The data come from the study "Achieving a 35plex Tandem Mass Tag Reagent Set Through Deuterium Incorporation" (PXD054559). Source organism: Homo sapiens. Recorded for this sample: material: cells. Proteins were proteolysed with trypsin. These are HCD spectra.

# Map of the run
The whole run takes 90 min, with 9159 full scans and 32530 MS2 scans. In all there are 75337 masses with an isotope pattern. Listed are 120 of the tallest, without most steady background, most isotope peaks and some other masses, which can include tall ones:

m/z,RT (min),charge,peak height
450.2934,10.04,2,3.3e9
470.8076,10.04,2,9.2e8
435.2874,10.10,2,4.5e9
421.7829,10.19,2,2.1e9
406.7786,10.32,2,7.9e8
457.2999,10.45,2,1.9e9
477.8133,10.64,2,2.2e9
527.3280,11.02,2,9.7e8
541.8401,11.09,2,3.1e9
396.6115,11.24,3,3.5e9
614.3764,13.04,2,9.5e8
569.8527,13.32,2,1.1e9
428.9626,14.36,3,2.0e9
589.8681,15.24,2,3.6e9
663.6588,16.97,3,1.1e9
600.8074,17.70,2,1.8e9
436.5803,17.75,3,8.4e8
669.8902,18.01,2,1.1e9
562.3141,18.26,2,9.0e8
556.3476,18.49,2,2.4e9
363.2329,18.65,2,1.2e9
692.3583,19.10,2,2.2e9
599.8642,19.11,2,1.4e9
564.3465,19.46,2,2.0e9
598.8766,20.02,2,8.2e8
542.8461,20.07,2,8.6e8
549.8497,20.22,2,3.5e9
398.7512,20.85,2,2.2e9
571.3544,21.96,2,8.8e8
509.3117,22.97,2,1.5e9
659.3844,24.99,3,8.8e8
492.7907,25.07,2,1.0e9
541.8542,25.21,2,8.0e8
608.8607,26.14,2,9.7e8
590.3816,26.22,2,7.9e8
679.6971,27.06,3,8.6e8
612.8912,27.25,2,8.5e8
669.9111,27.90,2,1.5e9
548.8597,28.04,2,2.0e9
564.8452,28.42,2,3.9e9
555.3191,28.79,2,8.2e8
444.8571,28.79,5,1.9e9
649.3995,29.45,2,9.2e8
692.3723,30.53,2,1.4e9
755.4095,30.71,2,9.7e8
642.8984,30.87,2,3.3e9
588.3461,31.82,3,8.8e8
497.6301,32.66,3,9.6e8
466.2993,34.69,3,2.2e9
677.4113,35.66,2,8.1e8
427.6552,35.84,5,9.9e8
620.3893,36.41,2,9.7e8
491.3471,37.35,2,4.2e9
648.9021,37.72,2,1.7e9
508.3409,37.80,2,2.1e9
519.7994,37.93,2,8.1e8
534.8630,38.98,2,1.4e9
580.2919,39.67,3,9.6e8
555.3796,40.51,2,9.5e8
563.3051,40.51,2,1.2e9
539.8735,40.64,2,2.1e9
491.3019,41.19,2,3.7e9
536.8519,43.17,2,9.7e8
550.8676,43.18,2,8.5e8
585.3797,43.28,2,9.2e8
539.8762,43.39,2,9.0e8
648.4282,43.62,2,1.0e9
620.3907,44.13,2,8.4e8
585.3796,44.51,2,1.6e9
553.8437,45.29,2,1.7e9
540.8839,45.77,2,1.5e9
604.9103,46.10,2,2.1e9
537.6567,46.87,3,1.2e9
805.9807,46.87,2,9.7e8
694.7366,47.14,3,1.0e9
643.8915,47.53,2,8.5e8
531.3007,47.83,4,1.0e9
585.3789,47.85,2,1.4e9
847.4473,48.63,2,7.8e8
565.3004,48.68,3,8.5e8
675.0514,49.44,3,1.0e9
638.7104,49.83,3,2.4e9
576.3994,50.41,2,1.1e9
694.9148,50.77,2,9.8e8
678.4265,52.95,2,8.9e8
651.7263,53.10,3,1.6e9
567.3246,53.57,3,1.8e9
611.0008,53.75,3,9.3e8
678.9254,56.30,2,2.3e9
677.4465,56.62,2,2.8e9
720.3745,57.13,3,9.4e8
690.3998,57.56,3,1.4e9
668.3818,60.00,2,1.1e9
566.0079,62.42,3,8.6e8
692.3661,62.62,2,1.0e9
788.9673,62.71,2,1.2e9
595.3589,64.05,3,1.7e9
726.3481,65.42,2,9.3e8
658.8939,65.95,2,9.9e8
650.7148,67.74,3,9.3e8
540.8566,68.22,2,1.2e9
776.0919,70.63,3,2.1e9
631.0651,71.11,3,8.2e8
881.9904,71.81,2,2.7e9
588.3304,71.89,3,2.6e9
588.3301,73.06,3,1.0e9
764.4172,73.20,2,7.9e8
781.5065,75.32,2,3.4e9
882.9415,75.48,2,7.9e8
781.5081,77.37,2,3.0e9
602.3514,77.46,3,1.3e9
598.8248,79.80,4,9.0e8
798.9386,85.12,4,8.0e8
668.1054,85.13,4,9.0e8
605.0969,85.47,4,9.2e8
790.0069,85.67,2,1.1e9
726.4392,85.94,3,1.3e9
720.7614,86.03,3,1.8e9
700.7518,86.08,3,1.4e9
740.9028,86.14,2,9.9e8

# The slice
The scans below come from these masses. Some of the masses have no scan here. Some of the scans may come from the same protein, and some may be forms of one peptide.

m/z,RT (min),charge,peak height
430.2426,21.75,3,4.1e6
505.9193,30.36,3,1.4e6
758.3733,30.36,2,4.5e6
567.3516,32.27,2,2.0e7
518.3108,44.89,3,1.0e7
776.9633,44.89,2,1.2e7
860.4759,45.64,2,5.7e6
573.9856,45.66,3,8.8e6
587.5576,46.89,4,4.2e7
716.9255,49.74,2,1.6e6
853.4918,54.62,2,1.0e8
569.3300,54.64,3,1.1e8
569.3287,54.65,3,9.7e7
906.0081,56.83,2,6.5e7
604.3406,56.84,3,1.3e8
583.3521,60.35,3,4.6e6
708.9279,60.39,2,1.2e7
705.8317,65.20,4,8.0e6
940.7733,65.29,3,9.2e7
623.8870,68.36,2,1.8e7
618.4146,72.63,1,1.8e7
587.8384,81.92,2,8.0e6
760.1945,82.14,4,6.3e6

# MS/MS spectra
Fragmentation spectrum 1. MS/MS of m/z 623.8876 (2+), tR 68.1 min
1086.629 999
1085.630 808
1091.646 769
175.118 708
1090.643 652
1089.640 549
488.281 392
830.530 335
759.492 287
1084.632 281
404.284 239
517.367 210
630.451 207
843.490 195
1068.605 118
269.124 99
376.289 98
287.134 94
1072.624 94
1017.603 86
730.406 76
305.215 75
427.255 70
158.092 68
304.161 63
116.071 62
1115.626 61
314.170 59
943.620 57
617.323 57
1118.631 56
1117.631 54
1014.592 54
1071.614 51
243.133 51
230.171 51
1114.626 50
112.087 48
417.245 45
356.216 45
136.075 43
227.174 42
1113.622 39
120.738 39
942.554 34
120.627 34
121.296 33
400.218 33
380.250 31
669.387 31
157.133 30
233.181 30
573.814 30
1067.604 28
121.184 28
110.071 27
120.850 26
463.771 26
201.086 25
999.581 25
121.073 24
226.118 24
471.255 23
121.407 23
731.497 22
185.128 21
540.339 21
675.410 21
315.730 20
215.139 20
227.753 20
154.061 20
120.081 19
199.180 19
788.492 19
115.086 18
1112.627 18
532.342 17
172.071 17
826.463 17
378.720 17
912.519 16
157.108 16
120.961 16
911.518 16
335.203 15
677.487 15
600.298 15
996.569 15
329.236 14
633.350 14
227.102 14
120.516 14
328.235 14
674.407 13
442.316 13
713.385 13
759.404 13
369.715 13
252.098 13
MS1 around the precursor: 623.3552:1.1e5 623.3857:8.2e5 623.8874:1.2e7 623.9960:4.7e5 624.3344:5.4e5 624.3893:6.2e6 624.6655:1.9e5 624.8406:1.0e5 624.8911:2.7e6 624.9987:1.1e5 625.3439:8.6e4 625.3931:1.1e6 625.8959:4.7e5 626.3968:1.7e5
First choice: [+304.2071]-VLLEAIER [0.99]
Ion assignments: 175.12 (y1); 488.28 (y4); 830.53 (b5); 759.49 (b4); 404.28 (b1); 517.37 (b2); 630.45 (b3); 843.49 (y7); 376.29 (a1); 287.13 (y2-NH3); 730.41 (y6); 305.22 (whole tag); 427.26 (LLEA internal); 158.09 (y1-NH3); 304.16 (y2); 314.17 (LEA internal); 943.62 (b6); 617.32 (y5); 112.09 (imm(R-NH3)); 417.25 (y3); 356.22 (LLE internal); 400.22 (y3-NH3); 471.26 (y4-NH3); 731.50 (a4); 826.46 (y7-NH3); 157.11 (y1-H2O); 600.30 (y5-NH3); 713.39 (y6-NH3)

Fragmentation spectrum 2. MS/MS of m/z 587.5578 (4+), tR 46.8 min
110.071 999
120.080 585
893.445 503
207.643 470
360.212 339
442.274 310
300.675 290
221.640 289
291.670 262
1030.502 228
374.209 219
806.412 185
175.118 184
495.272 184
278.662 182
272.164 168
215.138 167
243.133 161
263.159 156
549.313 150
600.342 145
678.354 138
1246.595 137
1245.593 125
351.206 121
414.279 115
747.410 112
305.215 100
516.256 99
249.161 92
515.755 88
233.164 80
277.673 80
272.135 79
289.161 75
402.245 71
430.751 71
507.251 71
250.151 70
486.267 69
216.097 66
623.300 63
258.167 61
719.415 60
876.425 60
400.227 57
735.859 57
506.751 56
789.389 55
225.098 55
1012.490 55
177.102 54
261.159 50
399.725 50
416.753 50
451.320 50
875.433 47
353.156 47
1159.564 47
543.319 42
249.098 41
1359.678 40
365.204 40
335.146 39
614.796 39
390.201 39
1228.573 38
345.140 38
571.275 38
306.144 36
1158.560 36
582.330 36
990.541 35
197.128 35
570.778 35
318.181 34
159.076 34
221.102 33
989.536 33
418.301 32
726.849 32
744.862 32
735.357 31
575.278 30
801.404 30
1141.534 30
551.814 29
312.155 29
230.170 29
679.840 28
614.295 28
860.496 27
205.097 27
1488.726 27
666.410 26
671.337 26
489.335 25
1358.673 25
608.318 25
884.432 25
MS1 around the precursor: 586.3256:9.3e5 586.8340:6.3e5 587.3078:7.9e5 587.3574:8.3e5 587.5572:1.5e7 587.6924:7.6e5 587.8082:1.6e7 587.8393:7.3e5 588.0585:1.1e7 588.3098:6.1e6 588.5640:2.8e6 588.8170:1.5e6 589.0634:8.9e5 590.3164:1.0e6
First choice: [+304.2071]-HTGFLEISQHSQEFINR [0.99]
Ion assignments: 110.07 (imm(H)); 120.08 (imm(F)); 893.45 (y7); 442.27 (b1); 300.68 (b3++); 221.64 (b1++); 291.67 (b3-H2O++); 1030.50 (y8); 374.21 (b4++); 806.41 (y6); 175.12 (y1); 495.27 (b6++); 272.16 (b2++); 215.14 (LE-CO internal); 243.13 (LE internal); 263.16 (b2-H2O++); 549.31 (y4); 600.34 (b3); 678.35 (y5); 1246.60 (y10 13C); 1245.59 (y10); 414.28 (a1); 747.41 (b4); 305.22 (whole tag); 516.26 (y8++ 13C); 515.76 (y8++); 233.16 (FL-CO internal); 272.14 (y2-NH3); 289.16 (y2); 402.25 (y3); 430.75 (b5++); 507.25 (y8-H2O++ 13C); 486.27 (b6-H2O++); 216.10 (SQ internal); 623.30 (y10++); 719.42 (a4); 876.43 (y7-NH3); 735.86 (y12-NH3++); 506.75 (y8-H2O++); 789.39 (y6-NH3); 225.10 (HS internal); 1012.49 (y8-H2O); 177.10 (GF-CO internal); 261.16 (FL internal); 875.43 (y7-H2O); 353.16 (SQH internal); 1159.56 (y9 13C); 543.32 (b2); 1359.68 (y11 13C); 365.20 (b4-H2O++); 335.15 (SQH-H2O internal); 614.80 (y10-H2O++ 13C); 390.20 (FLE internal); 1228.57 (y10-NH3); 345.14 (SQE internal); 571.28 (y9-NH3++); 306.14 (TGF internal); 1158.56 (y9); 582.33 (b3-H2O); 990.54 (b6 13C); 570.78 (y9-H2O++); 318.18 (GFL internal); 159.08 (TG internal); 989.54 (b6); 735.36 (y12-H2O++); 1141.53 (y9-NH3); 551.81 (b7++); 679.84 (y11++); 614.30 (y10-H2O++); 860.50 (b5); 205.10 (GF internal); 671.34 (y11-NH3++); 1358.67 (y11)

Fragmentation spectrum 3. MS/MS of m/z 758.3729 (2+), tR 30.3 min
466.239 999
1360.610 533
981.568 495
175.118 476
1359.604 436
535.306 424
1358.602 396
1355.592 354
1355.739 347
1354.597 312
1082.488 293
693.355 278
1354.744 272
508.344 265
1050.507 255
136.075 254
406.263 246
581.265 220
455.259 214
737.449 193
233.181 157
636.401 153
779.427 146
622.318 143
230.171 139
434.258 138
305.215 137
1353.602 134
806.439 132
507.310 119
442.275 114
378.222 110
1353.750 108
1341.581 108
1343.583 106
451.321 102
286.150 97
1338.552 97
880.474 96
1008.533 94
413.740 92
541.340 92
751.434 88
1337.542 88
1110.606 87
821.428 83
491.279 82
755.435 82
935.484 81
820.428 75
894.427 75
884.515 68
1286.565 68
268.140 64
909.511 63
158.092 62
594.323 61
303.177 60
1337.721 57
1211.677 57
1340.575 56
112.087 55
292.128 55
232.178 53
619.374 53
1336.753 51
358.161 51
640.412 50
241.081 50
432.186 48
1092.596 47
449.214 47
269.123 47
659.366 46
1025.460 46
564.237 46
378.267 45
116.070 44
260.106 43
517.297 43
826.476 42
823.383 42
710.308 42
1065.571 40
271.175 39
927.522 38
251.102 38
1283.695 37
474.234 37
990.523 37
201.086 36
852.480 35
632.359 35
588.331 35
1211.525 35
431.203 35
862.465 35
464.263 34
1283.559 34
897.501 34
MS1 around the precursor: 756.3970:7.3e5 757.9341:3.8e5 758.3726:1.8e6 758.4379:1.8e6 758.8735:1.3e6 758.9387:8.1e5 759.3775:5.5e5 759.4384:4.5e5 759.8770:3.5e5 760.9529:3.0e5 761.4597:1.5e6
First choice: [+304.2071]-EGMALEDYQR [0.99]
Ion assignments: 466.24 (y3); 175.12 (y1); 1082.49 (y9); 693.36 (b4); 1050.51 (b7); 136.08 (imm(Y)); 406.26 (a1); 581.27 (y4); 622.32 (b3); 434.26 (b1); 305.22 (whole tag); 806.44 (b5); 286.15 (y2-NH3); 491.28 (b2); 935.48 (b6); 894.43 (y7); 158.09 (y1-NH3); 594.32 (a3); 303.18 (y2); 112.09 (imm(R-NH3)); 358.16 (LED internal); 449.21 (y3-NH3); 1025.46 (y8); 564.24 (y4-NH3); 260.11 (GMA internal); 823.38 (y6); 710.31 (y5)
Likely interfering peptide: [+304.2071]-TEPFTQGK[+304.2071] (2+, m/z 758.44): 451.32 (y1); 508.34 (y2); 535.31 (b2); 632.36 (b3); 636.40 (y3); 737.45 (y4); 779.43 (b4); 880.47 (b5); 884.52 (y5); 981.57 (y6); 1008.53 (b6); 1110.61 (y7)

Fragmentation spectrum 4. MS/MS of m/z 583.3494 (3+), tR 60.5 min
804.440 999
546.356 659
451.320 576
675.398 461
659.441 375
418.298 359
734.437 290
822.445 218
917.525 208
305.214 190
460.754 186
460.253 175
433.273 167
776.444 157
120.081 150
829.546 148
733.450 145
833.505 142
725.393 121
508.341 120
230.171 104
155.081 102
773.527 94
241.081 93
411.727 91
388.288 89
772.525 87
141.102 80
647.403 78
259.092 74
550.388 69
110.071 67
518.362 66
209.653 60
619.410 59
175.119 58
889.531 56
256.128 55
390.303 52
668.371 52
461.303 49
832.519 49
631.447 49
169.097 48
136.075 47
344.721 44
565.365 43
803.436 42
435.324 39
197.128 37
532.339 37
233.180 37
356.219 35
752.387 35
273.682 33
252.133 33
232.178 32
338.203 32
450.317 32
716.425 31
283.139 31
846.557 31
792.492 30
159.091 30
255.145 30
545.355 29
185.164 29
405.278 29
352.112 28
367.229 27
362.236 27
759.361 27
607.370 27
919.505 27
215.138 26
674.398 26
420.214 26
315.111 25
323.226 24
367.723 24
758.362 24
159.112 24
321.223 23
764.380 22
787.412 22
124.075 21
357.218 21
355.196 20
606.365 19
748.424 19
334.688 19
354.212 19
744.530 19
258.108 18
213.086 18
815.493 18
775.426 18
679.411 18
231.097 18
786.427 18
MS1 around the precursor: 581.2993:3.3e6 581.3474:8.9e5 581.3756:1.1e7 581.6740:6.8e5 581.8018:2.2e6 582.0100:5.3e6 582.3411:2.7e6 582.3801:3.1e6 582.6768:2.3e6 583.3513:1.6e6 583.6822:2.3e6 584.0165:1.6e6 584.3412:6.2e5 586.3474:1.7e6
First choice: [+304.2071]-GALLLGPPGC[+57.0215]GK[+304.2071] [0.99]
Ion assignments: 546.36 (b3); 451.32 (y1); 659.44 (b4); 822.45 (y5); 305.21 (whole tag); 460.75 (y6++ 13C); 460.25 (y6++); 433.27 (b2); 829.55 (b6); 725.39 (y4); 508.34 (y2); 411.73 (y5++); 772.53 (b5); 518.36 (a3); 668.37 (y3); 631.45 (a4); 252.13 (GPP internal); 405.28 (a2); 362.24 (b1); 919.51 (y6); 315.11 (PGC[+57.0215] internal); 334.69 (y3++); 744.53 (a5)

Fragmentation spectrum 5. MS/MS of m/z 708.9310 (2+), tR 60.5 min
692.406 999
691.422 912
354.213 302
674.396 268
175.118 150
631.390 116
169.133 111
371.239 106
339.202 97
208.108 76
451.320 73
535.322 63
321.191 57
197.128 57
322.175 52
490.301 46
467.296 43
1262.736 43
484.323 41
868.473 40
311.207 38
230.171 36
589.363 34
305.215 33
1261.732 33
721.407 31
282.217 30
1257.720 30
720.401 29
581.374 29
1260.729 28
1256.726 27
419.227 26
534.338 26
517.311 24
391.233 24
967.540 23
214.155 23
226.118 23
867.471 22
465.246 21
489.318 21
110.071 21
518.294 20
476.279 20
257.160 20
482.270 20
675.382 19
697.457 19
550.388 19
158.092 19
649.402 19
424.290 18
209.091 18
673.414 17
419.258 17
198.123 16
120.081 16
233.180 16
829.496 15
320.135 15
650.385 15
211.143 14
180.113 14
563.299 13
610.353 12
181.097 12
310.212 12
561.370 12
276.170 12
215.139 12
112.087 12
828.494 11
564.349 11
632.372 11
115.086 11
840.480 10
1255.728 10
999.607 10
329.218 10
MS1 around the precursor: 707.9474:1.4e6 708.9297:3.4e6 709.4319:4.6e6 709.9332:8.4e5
First choice: [+304.2071]-NGLMFVK[+304.2071] [0.90]
Ion assignments: 692.41 (a4); 451.32 (y1); 589.36 (b3); 305.22 (whole tag); 720.40 (b4); 867.47 (b5); 476.28 (b2); 697.46 (y3); 550.39 (y2); 419.26 (b1); 120.08 (imm(F)); 561.37 (a3); 828.49 (y4)

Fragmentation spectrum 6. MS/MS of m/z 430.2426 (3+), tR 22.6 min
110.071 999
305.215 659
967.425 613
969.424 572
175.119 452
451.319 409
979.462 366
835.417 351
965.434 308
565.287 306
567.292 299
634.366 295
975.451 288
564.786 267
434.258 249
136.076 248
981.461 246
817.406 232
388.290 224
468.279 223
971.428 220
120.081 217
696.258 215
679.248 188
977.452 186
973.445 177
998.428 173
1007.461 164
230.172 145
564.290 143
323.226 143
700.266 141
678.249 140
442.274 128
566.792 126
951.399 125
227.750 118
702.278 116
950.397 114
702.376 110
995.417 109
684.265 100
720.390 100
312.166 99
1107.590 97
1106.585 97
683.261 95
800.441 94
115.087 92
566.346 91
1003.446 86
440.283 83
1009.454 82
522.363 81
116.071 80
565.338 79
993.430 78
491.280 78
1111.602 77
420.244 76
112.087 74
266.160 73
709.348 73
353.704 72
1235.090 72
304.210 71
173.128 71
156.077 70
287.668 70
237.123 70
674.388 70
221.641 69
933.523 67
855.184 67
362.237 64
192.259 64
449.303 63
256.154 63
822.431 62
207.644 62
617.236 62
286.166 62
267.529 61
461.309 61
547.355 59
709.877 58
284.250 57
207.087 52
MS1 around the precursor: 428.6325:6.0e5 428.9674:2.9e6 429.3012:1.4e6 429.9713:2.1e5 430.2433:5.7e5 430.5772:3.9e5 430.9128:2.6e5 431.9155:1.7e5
First choice: no peptide assigned

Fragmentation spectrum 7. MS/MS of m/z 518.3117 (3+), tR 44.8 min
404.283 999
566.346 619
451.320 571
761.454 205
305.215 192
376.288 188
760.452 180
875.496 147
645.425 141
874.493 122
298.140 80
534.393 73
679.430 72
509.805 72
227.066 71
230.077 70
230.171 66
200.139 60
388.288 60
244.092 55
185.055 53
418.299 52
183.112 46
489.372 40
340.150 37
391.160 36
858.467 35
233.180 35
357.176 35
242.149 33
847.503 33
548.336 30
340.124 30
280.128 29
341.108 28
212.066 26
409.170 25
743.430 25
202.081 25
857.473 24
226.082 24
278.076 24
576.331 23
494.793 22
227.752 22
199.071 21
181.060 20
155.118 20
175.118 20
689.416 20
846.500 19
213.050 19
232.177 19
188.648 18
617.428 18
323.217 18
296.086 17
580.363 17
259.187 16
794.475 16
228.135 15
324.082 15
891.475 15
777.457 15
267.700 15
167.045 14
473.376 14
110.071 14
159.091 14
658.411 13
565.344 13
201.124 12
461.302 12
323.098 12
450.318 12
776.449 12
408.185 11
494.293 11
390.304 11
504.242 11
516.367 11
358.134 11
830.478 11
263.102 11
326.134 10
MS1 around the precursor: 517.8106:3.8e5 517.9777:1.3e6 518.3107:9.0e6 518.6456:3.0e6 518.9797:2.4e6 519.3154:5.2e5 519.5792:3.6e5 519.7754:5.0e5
First choice: [+304.2071]-VLQDNLDK[+304.2071] [0.99]
Ion assignments: 404.28 (b1); 566.35 (y2); 451.32 (y1); 305.22 (whole tag); 376.29 (a1); 760.45 (b4); 645.43 (b3); 874.49 (b5); 679.43 (y3); 230.08 (DN internal); 200.14 (NL-CO internal); 244.09 (QD internal); 489.37 (a2); 357.18 (LQD internal); 242.15 (LQ internal); 548.34 (y2-H2O); 743.43 (b4-NH3); 202.08 (DN-CO internal); 857.47 (b5-NH3); 846.50 (a5); 617.43 (a3); 228.14 (NL internal); 891.48 (y5-NH3); 776.45 (y4-NH3); 358.13 (QDN internal)

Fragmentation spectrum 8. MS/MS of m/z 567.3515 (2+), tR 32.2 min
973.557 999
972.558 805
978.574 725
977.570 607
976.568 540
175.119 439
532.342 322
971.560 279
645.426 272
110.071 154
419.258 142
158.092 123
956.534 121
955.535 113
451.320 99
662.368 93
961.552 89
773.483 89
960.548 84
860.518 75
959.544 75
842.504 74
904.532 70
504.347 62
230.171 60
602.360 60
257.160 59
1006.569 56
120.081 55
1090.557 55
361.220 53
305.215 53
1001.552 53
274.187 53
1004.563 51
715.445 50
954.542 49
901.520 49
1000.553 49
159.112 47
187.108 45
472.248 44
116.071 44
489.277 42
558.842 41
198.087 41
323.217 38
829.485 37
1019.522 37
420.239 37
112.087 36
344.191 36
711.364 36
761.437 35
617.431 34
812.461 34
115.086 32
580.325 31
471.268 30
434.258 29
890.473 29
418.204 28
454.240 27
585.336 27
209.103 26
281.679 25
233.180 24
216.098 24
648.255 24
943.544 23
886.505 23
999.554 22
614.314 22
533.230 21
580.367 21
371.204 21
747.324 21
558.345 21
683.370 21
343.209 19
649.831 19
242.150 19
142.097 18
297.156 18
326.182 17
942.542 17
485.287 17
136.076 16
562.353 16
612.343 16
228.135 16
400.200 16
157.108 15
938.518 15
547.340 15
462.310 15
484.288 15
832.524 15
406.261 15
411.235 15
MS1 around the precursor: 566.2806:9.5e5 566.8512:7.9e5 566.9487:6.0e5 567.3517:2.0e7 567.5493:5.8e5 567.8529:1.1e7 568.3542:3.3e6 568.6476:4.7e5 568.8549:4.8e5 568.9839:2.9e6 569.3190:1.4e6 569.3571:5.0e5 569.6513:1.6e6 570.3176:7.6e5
First choice: [+304.2071]-NLIQSVR [0.99]
Ion assignments: 175.12 (y1); 532.34 (b2); 645.43 (b3); 419.26 (b1); 158.09 (y1-NH3); 773.48 (b4); 860.52 (b5); 842.50 (b5-H2O); 504.35 (a2); 602.36 (y5); 257.16 (y2-NH3); 361.22 (y3); 305.22 (whole tag); 274.19 (y2); 715.45 (y6); 472.25 (y4-NH3); 489.28 (y4); 558.84 (precursor-NH3++); 112.09 (imm(R-NH3)); 344.19 (y3-NH3); 617.43 (a3); 471.27 (y4-H2O); 585.34 (y5-NH3); 558.35 (precursor-H2O++); 343.21 (y3-H2O); 157.11 (y1-H2O); 832.52 (a5)

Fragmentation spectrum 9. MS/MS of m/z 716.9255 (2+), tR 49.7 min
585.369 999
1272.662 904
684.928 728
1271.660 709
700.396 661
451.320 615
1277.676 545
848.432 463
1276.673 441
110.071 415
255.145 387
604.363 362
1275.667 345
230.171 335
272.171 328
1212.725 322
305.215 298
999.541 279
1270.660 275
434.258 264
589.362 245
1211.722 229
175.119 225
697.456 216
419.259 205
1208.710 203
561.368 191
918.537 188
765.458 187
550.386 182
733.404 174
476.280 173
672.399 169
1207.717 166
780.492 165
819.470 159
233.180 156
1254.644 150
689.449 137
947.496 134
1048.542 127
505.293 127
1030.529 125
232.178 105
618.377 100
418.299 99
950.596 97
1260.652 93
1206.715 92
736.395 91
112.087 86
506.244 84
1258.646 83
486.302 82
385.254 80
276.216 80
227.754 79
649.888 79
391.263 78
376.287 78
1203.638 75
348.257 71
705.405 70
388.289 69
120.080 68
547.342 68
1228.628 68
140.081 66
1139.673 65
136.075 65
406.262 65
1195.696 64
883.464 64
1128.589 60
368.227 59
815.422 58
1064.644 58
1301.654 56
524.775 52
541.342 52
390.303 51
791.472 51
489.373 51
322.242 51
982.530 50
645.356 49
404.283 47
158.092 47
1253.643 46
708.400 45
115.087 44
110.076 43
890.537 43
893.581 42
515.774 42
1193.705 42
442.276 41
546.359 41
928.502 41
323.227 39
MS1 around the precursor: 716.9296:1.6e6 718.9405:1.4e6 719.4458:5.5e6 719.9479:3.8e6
Relative to scan 5, this peptide measures about 15.99 Da heavier. Recurring here: that scan's b1, b2, b3, y1, y2 and y3. Shifted by that mass: scan 5's b4 to 736.40, b5 to 883.46.
First choice: [+304.2071]-NGLM[+15.9949]FVK[+304.2071] [0.90]
Ion assignments: 684.93 (precursor-CH4SO++); 451.32 (y1); 305.22 (whole tag); 589.36 (b3); 697.46 (y3); 419.26 (b1); 561.37 (a3); 918.54 (b6-CH4SO); 550.39 (y2); 476.28 (b2); 672.40 (b4-CH4SO); 780.49 (y4-CH4SO); 819.47 (b5-CH4SO); 950.60 (y6-CH4SO); 736.40 (b4); 391.26 (a1); 120.08 (imm(F)); 883.46 (b5); 982.53 (b6); 708.40 (precursor-NH3++); 893.58 (y5-CH4SO)

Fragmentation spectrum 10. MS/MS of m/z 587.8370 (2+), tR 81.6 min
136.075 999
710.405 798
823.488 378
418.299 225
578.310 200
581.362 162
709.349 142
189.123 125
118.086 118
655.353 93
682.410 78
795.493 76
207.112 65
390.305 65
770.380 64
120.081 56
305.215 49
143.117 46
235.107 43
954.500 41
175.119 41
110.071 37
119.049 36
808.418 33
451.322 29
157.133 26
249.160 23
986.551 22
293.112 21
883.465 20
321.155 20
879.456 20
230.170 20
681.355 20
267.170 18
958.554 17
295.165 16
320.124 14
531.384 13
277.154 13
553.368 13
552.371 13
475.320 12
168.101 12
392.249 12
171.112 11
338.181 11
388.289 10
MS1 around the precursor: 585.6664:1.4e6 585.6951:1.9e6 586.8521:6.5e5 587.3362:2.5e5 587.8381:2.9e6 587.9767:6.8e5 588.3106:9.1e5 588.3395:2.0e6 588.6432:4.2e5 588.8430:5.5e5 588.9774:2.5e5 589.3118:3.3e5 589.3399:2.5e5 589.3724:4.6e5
First choice: [+304.2071]-IYELYAV [0.95]
Ion assignments: 136.08 (imm(Y)); 710.41 (b3); 823.49 (b4); 418.30 (b1); 581.36 (b2); 189.12 (y2); 118.09 (y1); 682.41 (a3); 795.49 (a4); 207.11 (YA-CO internal); 390.31 (a1); 305.22 (whole tag); 235.11 (YA internal); 249.16 (LY-CO internal); 986.55 (b5); 293.11 (YE internal); 958.55 (a5); 277.15 (LY internal); 553.37 (a2); 171.11 (y2-H2O)

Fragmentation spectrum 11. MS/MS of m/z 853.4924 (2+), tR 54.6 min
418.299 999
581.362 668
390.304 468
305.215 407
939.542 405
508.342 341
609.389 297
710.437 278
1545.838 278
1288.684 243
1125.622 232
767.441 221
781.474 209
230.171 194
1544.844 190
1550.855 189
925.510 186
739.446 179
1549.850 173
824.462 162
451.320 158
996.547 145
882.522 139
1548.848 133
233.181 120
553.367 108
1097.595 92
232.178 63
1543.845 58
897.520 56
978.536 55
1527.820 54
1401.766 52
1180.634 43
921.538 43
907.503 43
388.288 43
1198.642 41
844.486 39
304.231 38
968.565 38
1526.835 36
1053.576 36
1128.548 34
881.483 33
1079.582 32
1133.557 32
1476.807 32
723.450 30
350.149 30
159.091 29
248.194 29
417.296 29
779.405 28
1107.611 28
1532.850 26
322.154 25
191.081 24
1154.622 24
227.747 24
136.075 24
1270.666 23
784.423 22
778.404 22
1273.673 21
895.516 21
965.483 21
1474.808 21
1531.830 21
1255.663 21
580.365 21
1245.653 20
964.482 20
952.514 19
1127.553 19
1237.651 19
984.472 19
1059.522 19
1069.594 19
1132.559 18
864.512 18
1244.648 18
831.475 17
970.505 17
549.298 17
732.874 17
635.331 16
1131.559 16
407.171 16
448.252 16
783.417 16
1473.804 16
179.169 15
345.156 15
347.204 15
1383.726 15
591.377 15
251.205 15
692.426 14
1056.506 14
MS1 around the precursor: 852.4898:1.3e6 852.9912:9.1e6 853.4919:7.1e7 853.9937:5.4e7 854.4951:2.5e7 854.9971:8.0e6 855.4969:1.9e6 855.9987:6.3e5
First choice: [+304.2071]-IYWGTATTGK[+304.2071] [0.99]
Ion assignments: 418.30 (b1); 581.36 (b2); 390.30 (a1); 305.22 (whole tag); 939.54 (y7); 508.34 (y2); 609.39 (y3); 710.44 (y4); 1288.68 (y9); 1125.62 (y8); 767.44 (b3); 781.47 (y5); 925.51 (b5); 739.45 (a3); 824.46 (b4); 451.32 (y1); 996.55 (b6); 882.52 (y6); 553.37 (a2); 1097.60 (b7); 897.52 (a5); 978.54 (b6-H2O); 1180.63 (b8-H2O); 921.54 (y7-H2O); 907.50 (b5-H2O); 1198.64 (b8); 844.49 (precursor-H2O++); 1079.58 (b7-H2O); 350.15 (YW internal); 159.09 (imm(W)); 1107.61 (y8-H2O); 322.15 (YW-CO internal); 136.08 (imm(Y)); 1270.67 (y9-H2O); 1255.66 (b9); 1237.65 (b9-H2O); 1069.59 (a7); 864.51 (y6-H2O); 407.17 (YWG internal); 345.16 (WGT internal); 591.38 (y3-H2O); 692.43 (y4-H2O)

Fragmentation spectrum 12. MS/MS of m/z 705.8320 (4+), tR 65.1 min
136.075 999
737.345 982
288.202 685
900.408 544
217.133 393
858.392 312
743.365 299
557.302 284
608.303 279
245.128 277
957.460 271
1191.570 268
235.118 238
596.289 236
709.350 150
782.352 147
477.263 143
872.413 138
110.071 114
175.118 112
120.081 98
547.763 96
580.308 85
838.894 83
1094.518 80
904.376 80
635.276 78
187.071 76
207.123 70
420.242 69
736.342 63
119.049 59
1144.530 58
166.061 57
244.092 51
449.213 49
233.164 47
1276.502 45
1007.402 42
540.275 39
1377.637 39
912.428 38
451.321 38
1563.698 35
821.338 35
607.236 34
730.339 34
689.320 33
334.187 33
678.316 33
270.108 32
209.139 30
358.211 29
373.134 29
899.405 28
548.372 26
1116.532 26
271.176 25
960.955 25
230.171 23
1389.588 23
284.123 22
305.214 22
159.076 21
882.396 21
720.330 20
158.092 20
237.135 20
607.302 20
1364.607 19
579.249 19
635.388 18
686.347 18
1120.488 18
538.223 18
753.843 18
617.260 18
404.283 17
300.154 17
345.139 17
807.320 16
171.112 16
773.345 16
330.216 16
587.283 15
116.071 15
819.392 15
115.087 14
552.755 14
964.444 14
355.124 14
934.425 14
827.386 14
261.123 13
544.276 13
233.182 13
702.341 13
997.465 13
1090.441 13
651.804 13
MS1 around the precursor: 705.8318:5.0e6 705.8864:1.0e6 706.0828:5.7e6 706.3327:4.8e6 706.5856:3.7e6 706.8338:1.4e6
First choice: [+304.2071]-DGMEYPFIGEGEPHVDGEPGDLR [0.99]
Ion assignments: 136.08 (imm(Y)); 737.35 (b4); 288.20 (y2); 900.41 (b5); 217.13 (PF-CO internal); 858.39 (y8); 743.37 (y7); 557.30 (y5); 608.30 (b3); 245.13 (PF internal); 957.46 (y9); 1191.57 (y11); 235.12 (PH internal); 596.29 (y11++); 709.35 (a4); 782.35 (y15++); 477.26 (b2); 872.41 (a5); 110.07 (imm(H)); 175.12 (y1); 120.08 (imm(F)); 547.76 (y10++); 580.31 (a3); 838.89 (y16++); 1094.52 (y10); 635.28 (PHVDGE internal); 187.07 (GE internal); 207.12 (PH-CO internal); 420.24 (b1); 1144.53 (b7); 244.09 (GEG internal); 449.21 (PHVD internal); 540.28 (y5-NH3); 1377.64 (y13); 912.43 (y17++); 1563.70 (y15); 689.32 (y13++); 334.19 (PHV internal); 270.11 (PGD internal); 209.14 (HV-CO internal); 358.21 (PFI internal); 373.13 (GEGE internal); 1116.53 (a7); 271.18 (y2-NH3); 960.96 (y18++); 284.12 (GEP internal); 305.21 (whole tag); 159.08 (GE-CO internal); 882.40 (b5-H2O); 158.09 (y1-NH3); 237.14 (HV internal); 686.35 (y6); 753.84 (y14++); 300.15 (IGE internal); 171.11 (IG internal); 773.35 (y15-H2O++); 587.28 (y11-H2O++); 261.12 (YP internal); 544.28 (PFIGE internal); 997.47 (b6); 651.80 (y12-H2O++)

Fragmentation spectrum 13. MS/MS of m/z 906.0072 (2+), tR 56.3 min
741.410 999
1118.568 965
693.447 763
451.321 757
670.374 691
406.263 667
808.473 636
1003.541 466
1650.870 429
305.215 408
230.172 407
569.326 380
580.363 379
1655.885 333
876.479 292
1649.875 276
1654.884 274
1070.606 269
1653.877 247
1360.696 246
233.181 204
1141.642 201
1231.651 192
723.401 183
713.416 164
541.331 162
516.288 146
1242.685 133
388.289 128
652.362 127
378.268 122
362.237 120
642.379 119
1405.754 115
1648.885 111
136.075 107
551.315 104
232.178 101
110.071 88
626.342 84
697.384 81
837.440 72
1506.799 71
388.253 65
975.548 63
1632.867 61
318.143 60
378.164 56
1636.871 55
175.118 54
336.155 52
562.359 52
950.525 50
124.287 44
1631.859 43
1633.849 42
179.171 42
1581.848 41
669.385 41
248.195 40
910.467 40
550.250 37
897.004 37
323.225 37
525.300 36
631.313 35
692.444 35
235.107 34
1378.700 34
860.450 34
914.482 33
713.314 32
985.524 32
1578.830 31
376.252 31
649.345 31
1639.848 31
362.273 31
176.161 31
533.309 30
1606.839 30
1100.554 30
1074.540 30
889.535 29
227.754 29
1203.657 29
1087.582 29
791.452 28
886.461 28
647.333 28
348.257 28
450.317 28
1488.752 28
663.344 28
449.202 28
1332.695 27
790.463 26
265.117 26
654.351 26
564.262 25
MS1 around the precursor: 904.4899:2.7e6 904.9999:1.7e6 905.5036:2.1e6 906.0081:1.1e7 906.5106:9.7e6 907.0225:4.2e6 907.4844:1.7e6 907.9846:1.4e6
First choice: [+304.2071]-TYTAYVDLEK[+304.2071] [0.99]
Ion assignments: 741.41 (b4); 1118.57 (b7); 693.45 (y3); 451.32 (y1); 670.37 (b3); 406.26 (b1); 808.47 (y4); 1003.54 (b6); 305.22 (whole tag); 569.33 (b2); 580.36 (y2); 1070.61 (y6); 1360.70 (b9); 1141.64 (y7); 1231.65 (b8); 723.40 (b4-H2O); 713.42 (a4); 541.33 (a2); 1242.69 (y8); 652.36 (b3-H2O); 378.27 (a1); 642.38 (a3); 1405.75 (y9); 136.08 (imm(Y)); 551.32 (b2-H2O); 975.55 (a6); 318.14 (YTA-H2O internal); 378.16 (YVD internal); 336.16 (YTA internal); 897.00 (precursor-H2O++); 235.11 (AY internal); 985.52 (b6-H2O); 1100.55 (b7-H2O); 889.54 (y5-H2O); 1203.66 (a8); 791.45 (y4-NH3); 886.46 (b5-H2O); 449.20 (AYVD internal); 1332.70 (a9); 790.46 (y4-H2O); 265.12 (YT internal)

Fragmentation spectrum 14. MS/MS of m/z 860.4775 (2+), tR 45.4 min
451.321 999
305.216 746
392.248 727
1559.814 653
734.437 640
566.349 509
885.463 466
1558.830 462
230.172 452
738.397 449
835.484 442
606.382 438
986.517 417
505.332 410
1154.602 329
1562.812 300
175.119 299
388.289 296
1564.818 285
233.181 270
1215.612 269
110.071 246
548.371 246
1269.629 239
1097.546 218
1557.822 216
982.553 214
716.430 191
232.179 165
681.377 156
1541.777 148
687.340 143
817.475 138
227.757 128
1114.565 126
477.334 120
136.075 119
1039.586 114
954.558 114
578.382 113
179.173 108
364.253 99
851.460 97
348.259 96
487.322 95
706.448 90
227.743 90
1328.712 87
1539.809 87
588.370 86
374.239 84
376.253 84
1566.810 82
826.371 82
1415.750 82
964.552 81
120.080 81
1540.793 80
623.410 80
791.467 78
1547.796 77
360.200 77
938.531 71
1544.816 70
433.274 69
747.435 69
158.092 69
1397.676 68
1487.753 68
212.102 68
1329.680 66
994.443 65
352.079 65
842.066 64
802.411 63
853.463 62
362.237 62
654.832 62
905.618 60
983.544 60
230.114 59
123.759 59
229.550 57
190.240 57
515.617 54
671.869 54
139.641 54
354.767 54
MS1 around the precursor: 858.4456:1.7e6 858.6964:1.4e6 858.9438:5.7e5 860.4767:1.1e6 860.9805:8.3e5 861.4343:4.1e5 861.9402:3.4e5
First choice: [+304.2071]-SLTQTFGDDK[+304.2071] [0.99]
Ion assignments: 451.32 (y1); 305.22 (whole tag); 392.25 (b1); 734.44 (b4); 566.35 (y2); 885.46 (y5); 738.40 (y4); 835.48 (b5); 606.38 (b3); 986.52 (y6); 505.33 (b2); 1154.60 (b8); 1215.61 (y8); 1269.63 (b9); 1097.55 (y7-NH3); 982.55 (b6); 716.43 (b4-H2O); 681.38 (y3); 817.48 (b5-H2O); 1114.57 (y7); 477.33 (a2); 1039.59 (b7); 954.56 (a6); 578.38 (a3); 364.25 (a1); 851.46 (precursor-H2O++); 487.32 (b2-H2O); 706.45 (a4); 1328.71 (y9); 588.37 (b3-H2O); 964.55 (b6-H2O); 120.08 (imm(F)); 212.10 (TQ-H2O internal); 230.11 (TQ internal)

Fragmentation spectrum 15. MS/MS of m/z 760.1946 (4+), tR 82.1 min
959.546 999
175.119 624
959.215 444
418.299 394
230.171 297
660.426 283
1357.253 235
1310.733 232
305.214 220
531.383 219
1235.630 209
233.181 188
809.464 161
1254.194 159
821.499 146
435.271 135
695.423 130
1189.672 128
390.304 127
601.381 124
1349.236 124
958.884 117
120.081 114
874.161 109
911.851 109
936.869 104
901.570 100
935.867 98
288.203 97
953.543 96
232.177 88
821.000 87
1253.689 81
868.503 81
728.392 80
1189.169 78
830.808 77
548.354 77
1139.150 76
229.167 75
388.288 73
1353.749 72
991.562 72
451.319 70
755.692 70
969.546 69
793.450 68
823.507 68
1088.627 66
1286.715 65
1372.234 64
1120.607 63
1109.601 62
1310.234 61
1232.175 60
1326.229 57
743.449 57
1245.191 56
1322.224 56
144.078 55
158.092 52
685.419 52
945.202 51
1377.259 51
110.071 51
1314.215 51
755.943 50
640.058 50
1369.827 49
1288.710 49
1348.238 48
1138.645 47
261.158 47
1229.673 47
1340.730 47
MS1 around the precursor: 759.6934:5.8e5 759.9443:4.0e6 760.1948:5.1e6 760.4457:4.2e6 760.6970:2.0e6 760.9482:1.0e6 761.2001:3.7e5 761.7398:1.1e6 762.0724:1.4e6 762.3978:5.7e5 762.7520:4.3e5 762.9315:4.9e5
First choice: [+304.2071]-LLETTEEDK[+304.2071]QK[+304.2071]NFLFLR via the M+1 peak [0.99]
Ion assignments: 175.12 (y1); 418.30 (b1); 660.43 (b3); 1310.73 (y16++ 13C); 305.21 (whole tag); 531.38 (b2); 1235.63 (b8); 809.46 (y6); 1254.19 (y15++ 13C); 435.27 (y3); 695.42 (y5); 1189.67 (y14++ 13C); 390.30 (a1); 601.38 (y9+++); 120.08 (imm(F)); 901.57 (y9++); 288.20 (y2); 1253.69 (y15++); 1189.17 (y14++); 548.35 (y4); 1139.15 (y13++ 13C); 991.56 (b6); 755.69 (precursor-NH3++++); 1120.61 (b7); 1310.23 (y16++); 158.09 (y1-NH3); 685.42 (y8++); 755.94 (precursor-NH3++++ 13C); 1369.83 (y8); 1138.65 (y13++)

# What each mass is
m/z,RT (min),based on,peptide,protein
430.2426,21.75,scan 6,not assigned,-
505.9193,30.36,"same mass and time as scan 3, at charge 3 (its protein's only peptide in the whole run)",[+304.2071]-EGMALEDYQR,GLE1 (rests on one peptide)
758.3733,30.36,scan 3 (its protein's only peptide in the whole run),[+304.2071]-EGMALEDYQR,GLE1 (rests on one peptide)
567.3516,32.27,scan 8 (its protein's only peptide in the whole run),[+304.2071]-NLIQSVR,SAP30 (rests on one peptide)
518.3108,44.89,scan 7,[+304.2071]-VLQDNLDK[+304.2071],SPG7
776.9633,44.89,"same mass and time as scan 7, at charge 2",[+304.2071]-VLQDNLDK[+304.2071],SPG7
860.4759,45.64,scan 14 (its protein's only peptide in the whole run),[+304.2071]-SLTQTFGDDK[+304.2071],DIS3L2 (rests on one peptide)
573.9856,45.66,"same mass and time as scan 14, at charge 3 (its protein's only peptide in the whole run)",[+304.2071]-SLTQTFGDDK[+304.2071],DIS3L2 (rests on one peptide)
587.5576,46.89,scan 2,[+304.2071]-HTGFLEISQHSQEFINR,TRMT10C
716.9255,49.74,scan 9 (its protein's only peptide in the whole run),[+304.2071]-NGLM[+15.9949]FVK[+304.2071],RNASEH2B (rests on one peptide)
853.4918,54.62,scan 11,[+304.2071]-IYWGTATTGK[+304.2071],YARS1
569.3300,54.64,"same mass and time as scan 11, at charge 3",[+304.2071]-IYWGTATTGK[+304.2071],YARS1
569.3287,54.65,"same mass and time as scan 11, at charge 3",[+304.2071]-IYWGTATTGK[+304.2071],YARS1
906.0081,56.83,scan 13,[+304.2071]-TYTAYVDLEK[+304.2071],YARS1
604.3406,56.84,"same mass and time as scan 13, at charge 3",[+304.2071]-TYTAYVDLEK[+304.2071],YARS1
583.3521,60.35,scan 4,[+304.2071]-GALLLGPPGC[+57.0215]GK[+304.2071],SPG7
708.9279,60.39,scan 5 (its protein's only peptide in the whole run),[+304.2071]-NGLMFVK[+304.2071],RNASEH2B (rests on one peptide)
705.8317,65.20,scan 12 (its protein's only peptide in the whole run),[+304.2071]-DGMEYPFIGEGEPHVDGEPGDLR,DNAJB11 (rests on one peptide)
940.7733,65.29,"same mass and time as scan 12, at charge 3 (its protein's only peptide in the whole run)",[+304.2071]-DGMEYPFIGEGEPHVDGEPGDLR,DNAJB11 (rests on one peptide)
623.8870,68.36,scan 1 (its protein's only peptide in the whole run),[+304.2071]-VLLEAIER,PRPF39 (rests on one peptide)
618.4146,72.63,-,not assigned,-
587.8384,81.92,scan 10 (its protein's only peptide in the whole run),[+304.2071]-IYELYAV,TMEM11 (rests on one peptide)
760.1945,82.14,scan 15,[+304.2071]-LLETTEEDK[+304.2071]QK[+304.2071]NFLFLR via the M+1 peak,TRMT10C

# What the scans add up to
- Scans 2 and 15: 2 peptides of tRNA methyltransferase 10 homolog C (TRMT10C, Q7L0Y3). These scans cover residues 165-181 and 381-397 of its 403 residues.
- Scans 4 and 7: 2 peptides of Mitochondrial inner membrane m-AAA protease component paraplegin (SPG7, Q9UQ90). These scans cover residues 344-355 and 717-724 of its 795 residues.
- Scans 11 and 13: 2 peptides of Tyrosine--tRNA ligase, cytoplasmic (YARS1, P54577). These scans cover residues 38-47 and 288-297 of its 528 residues.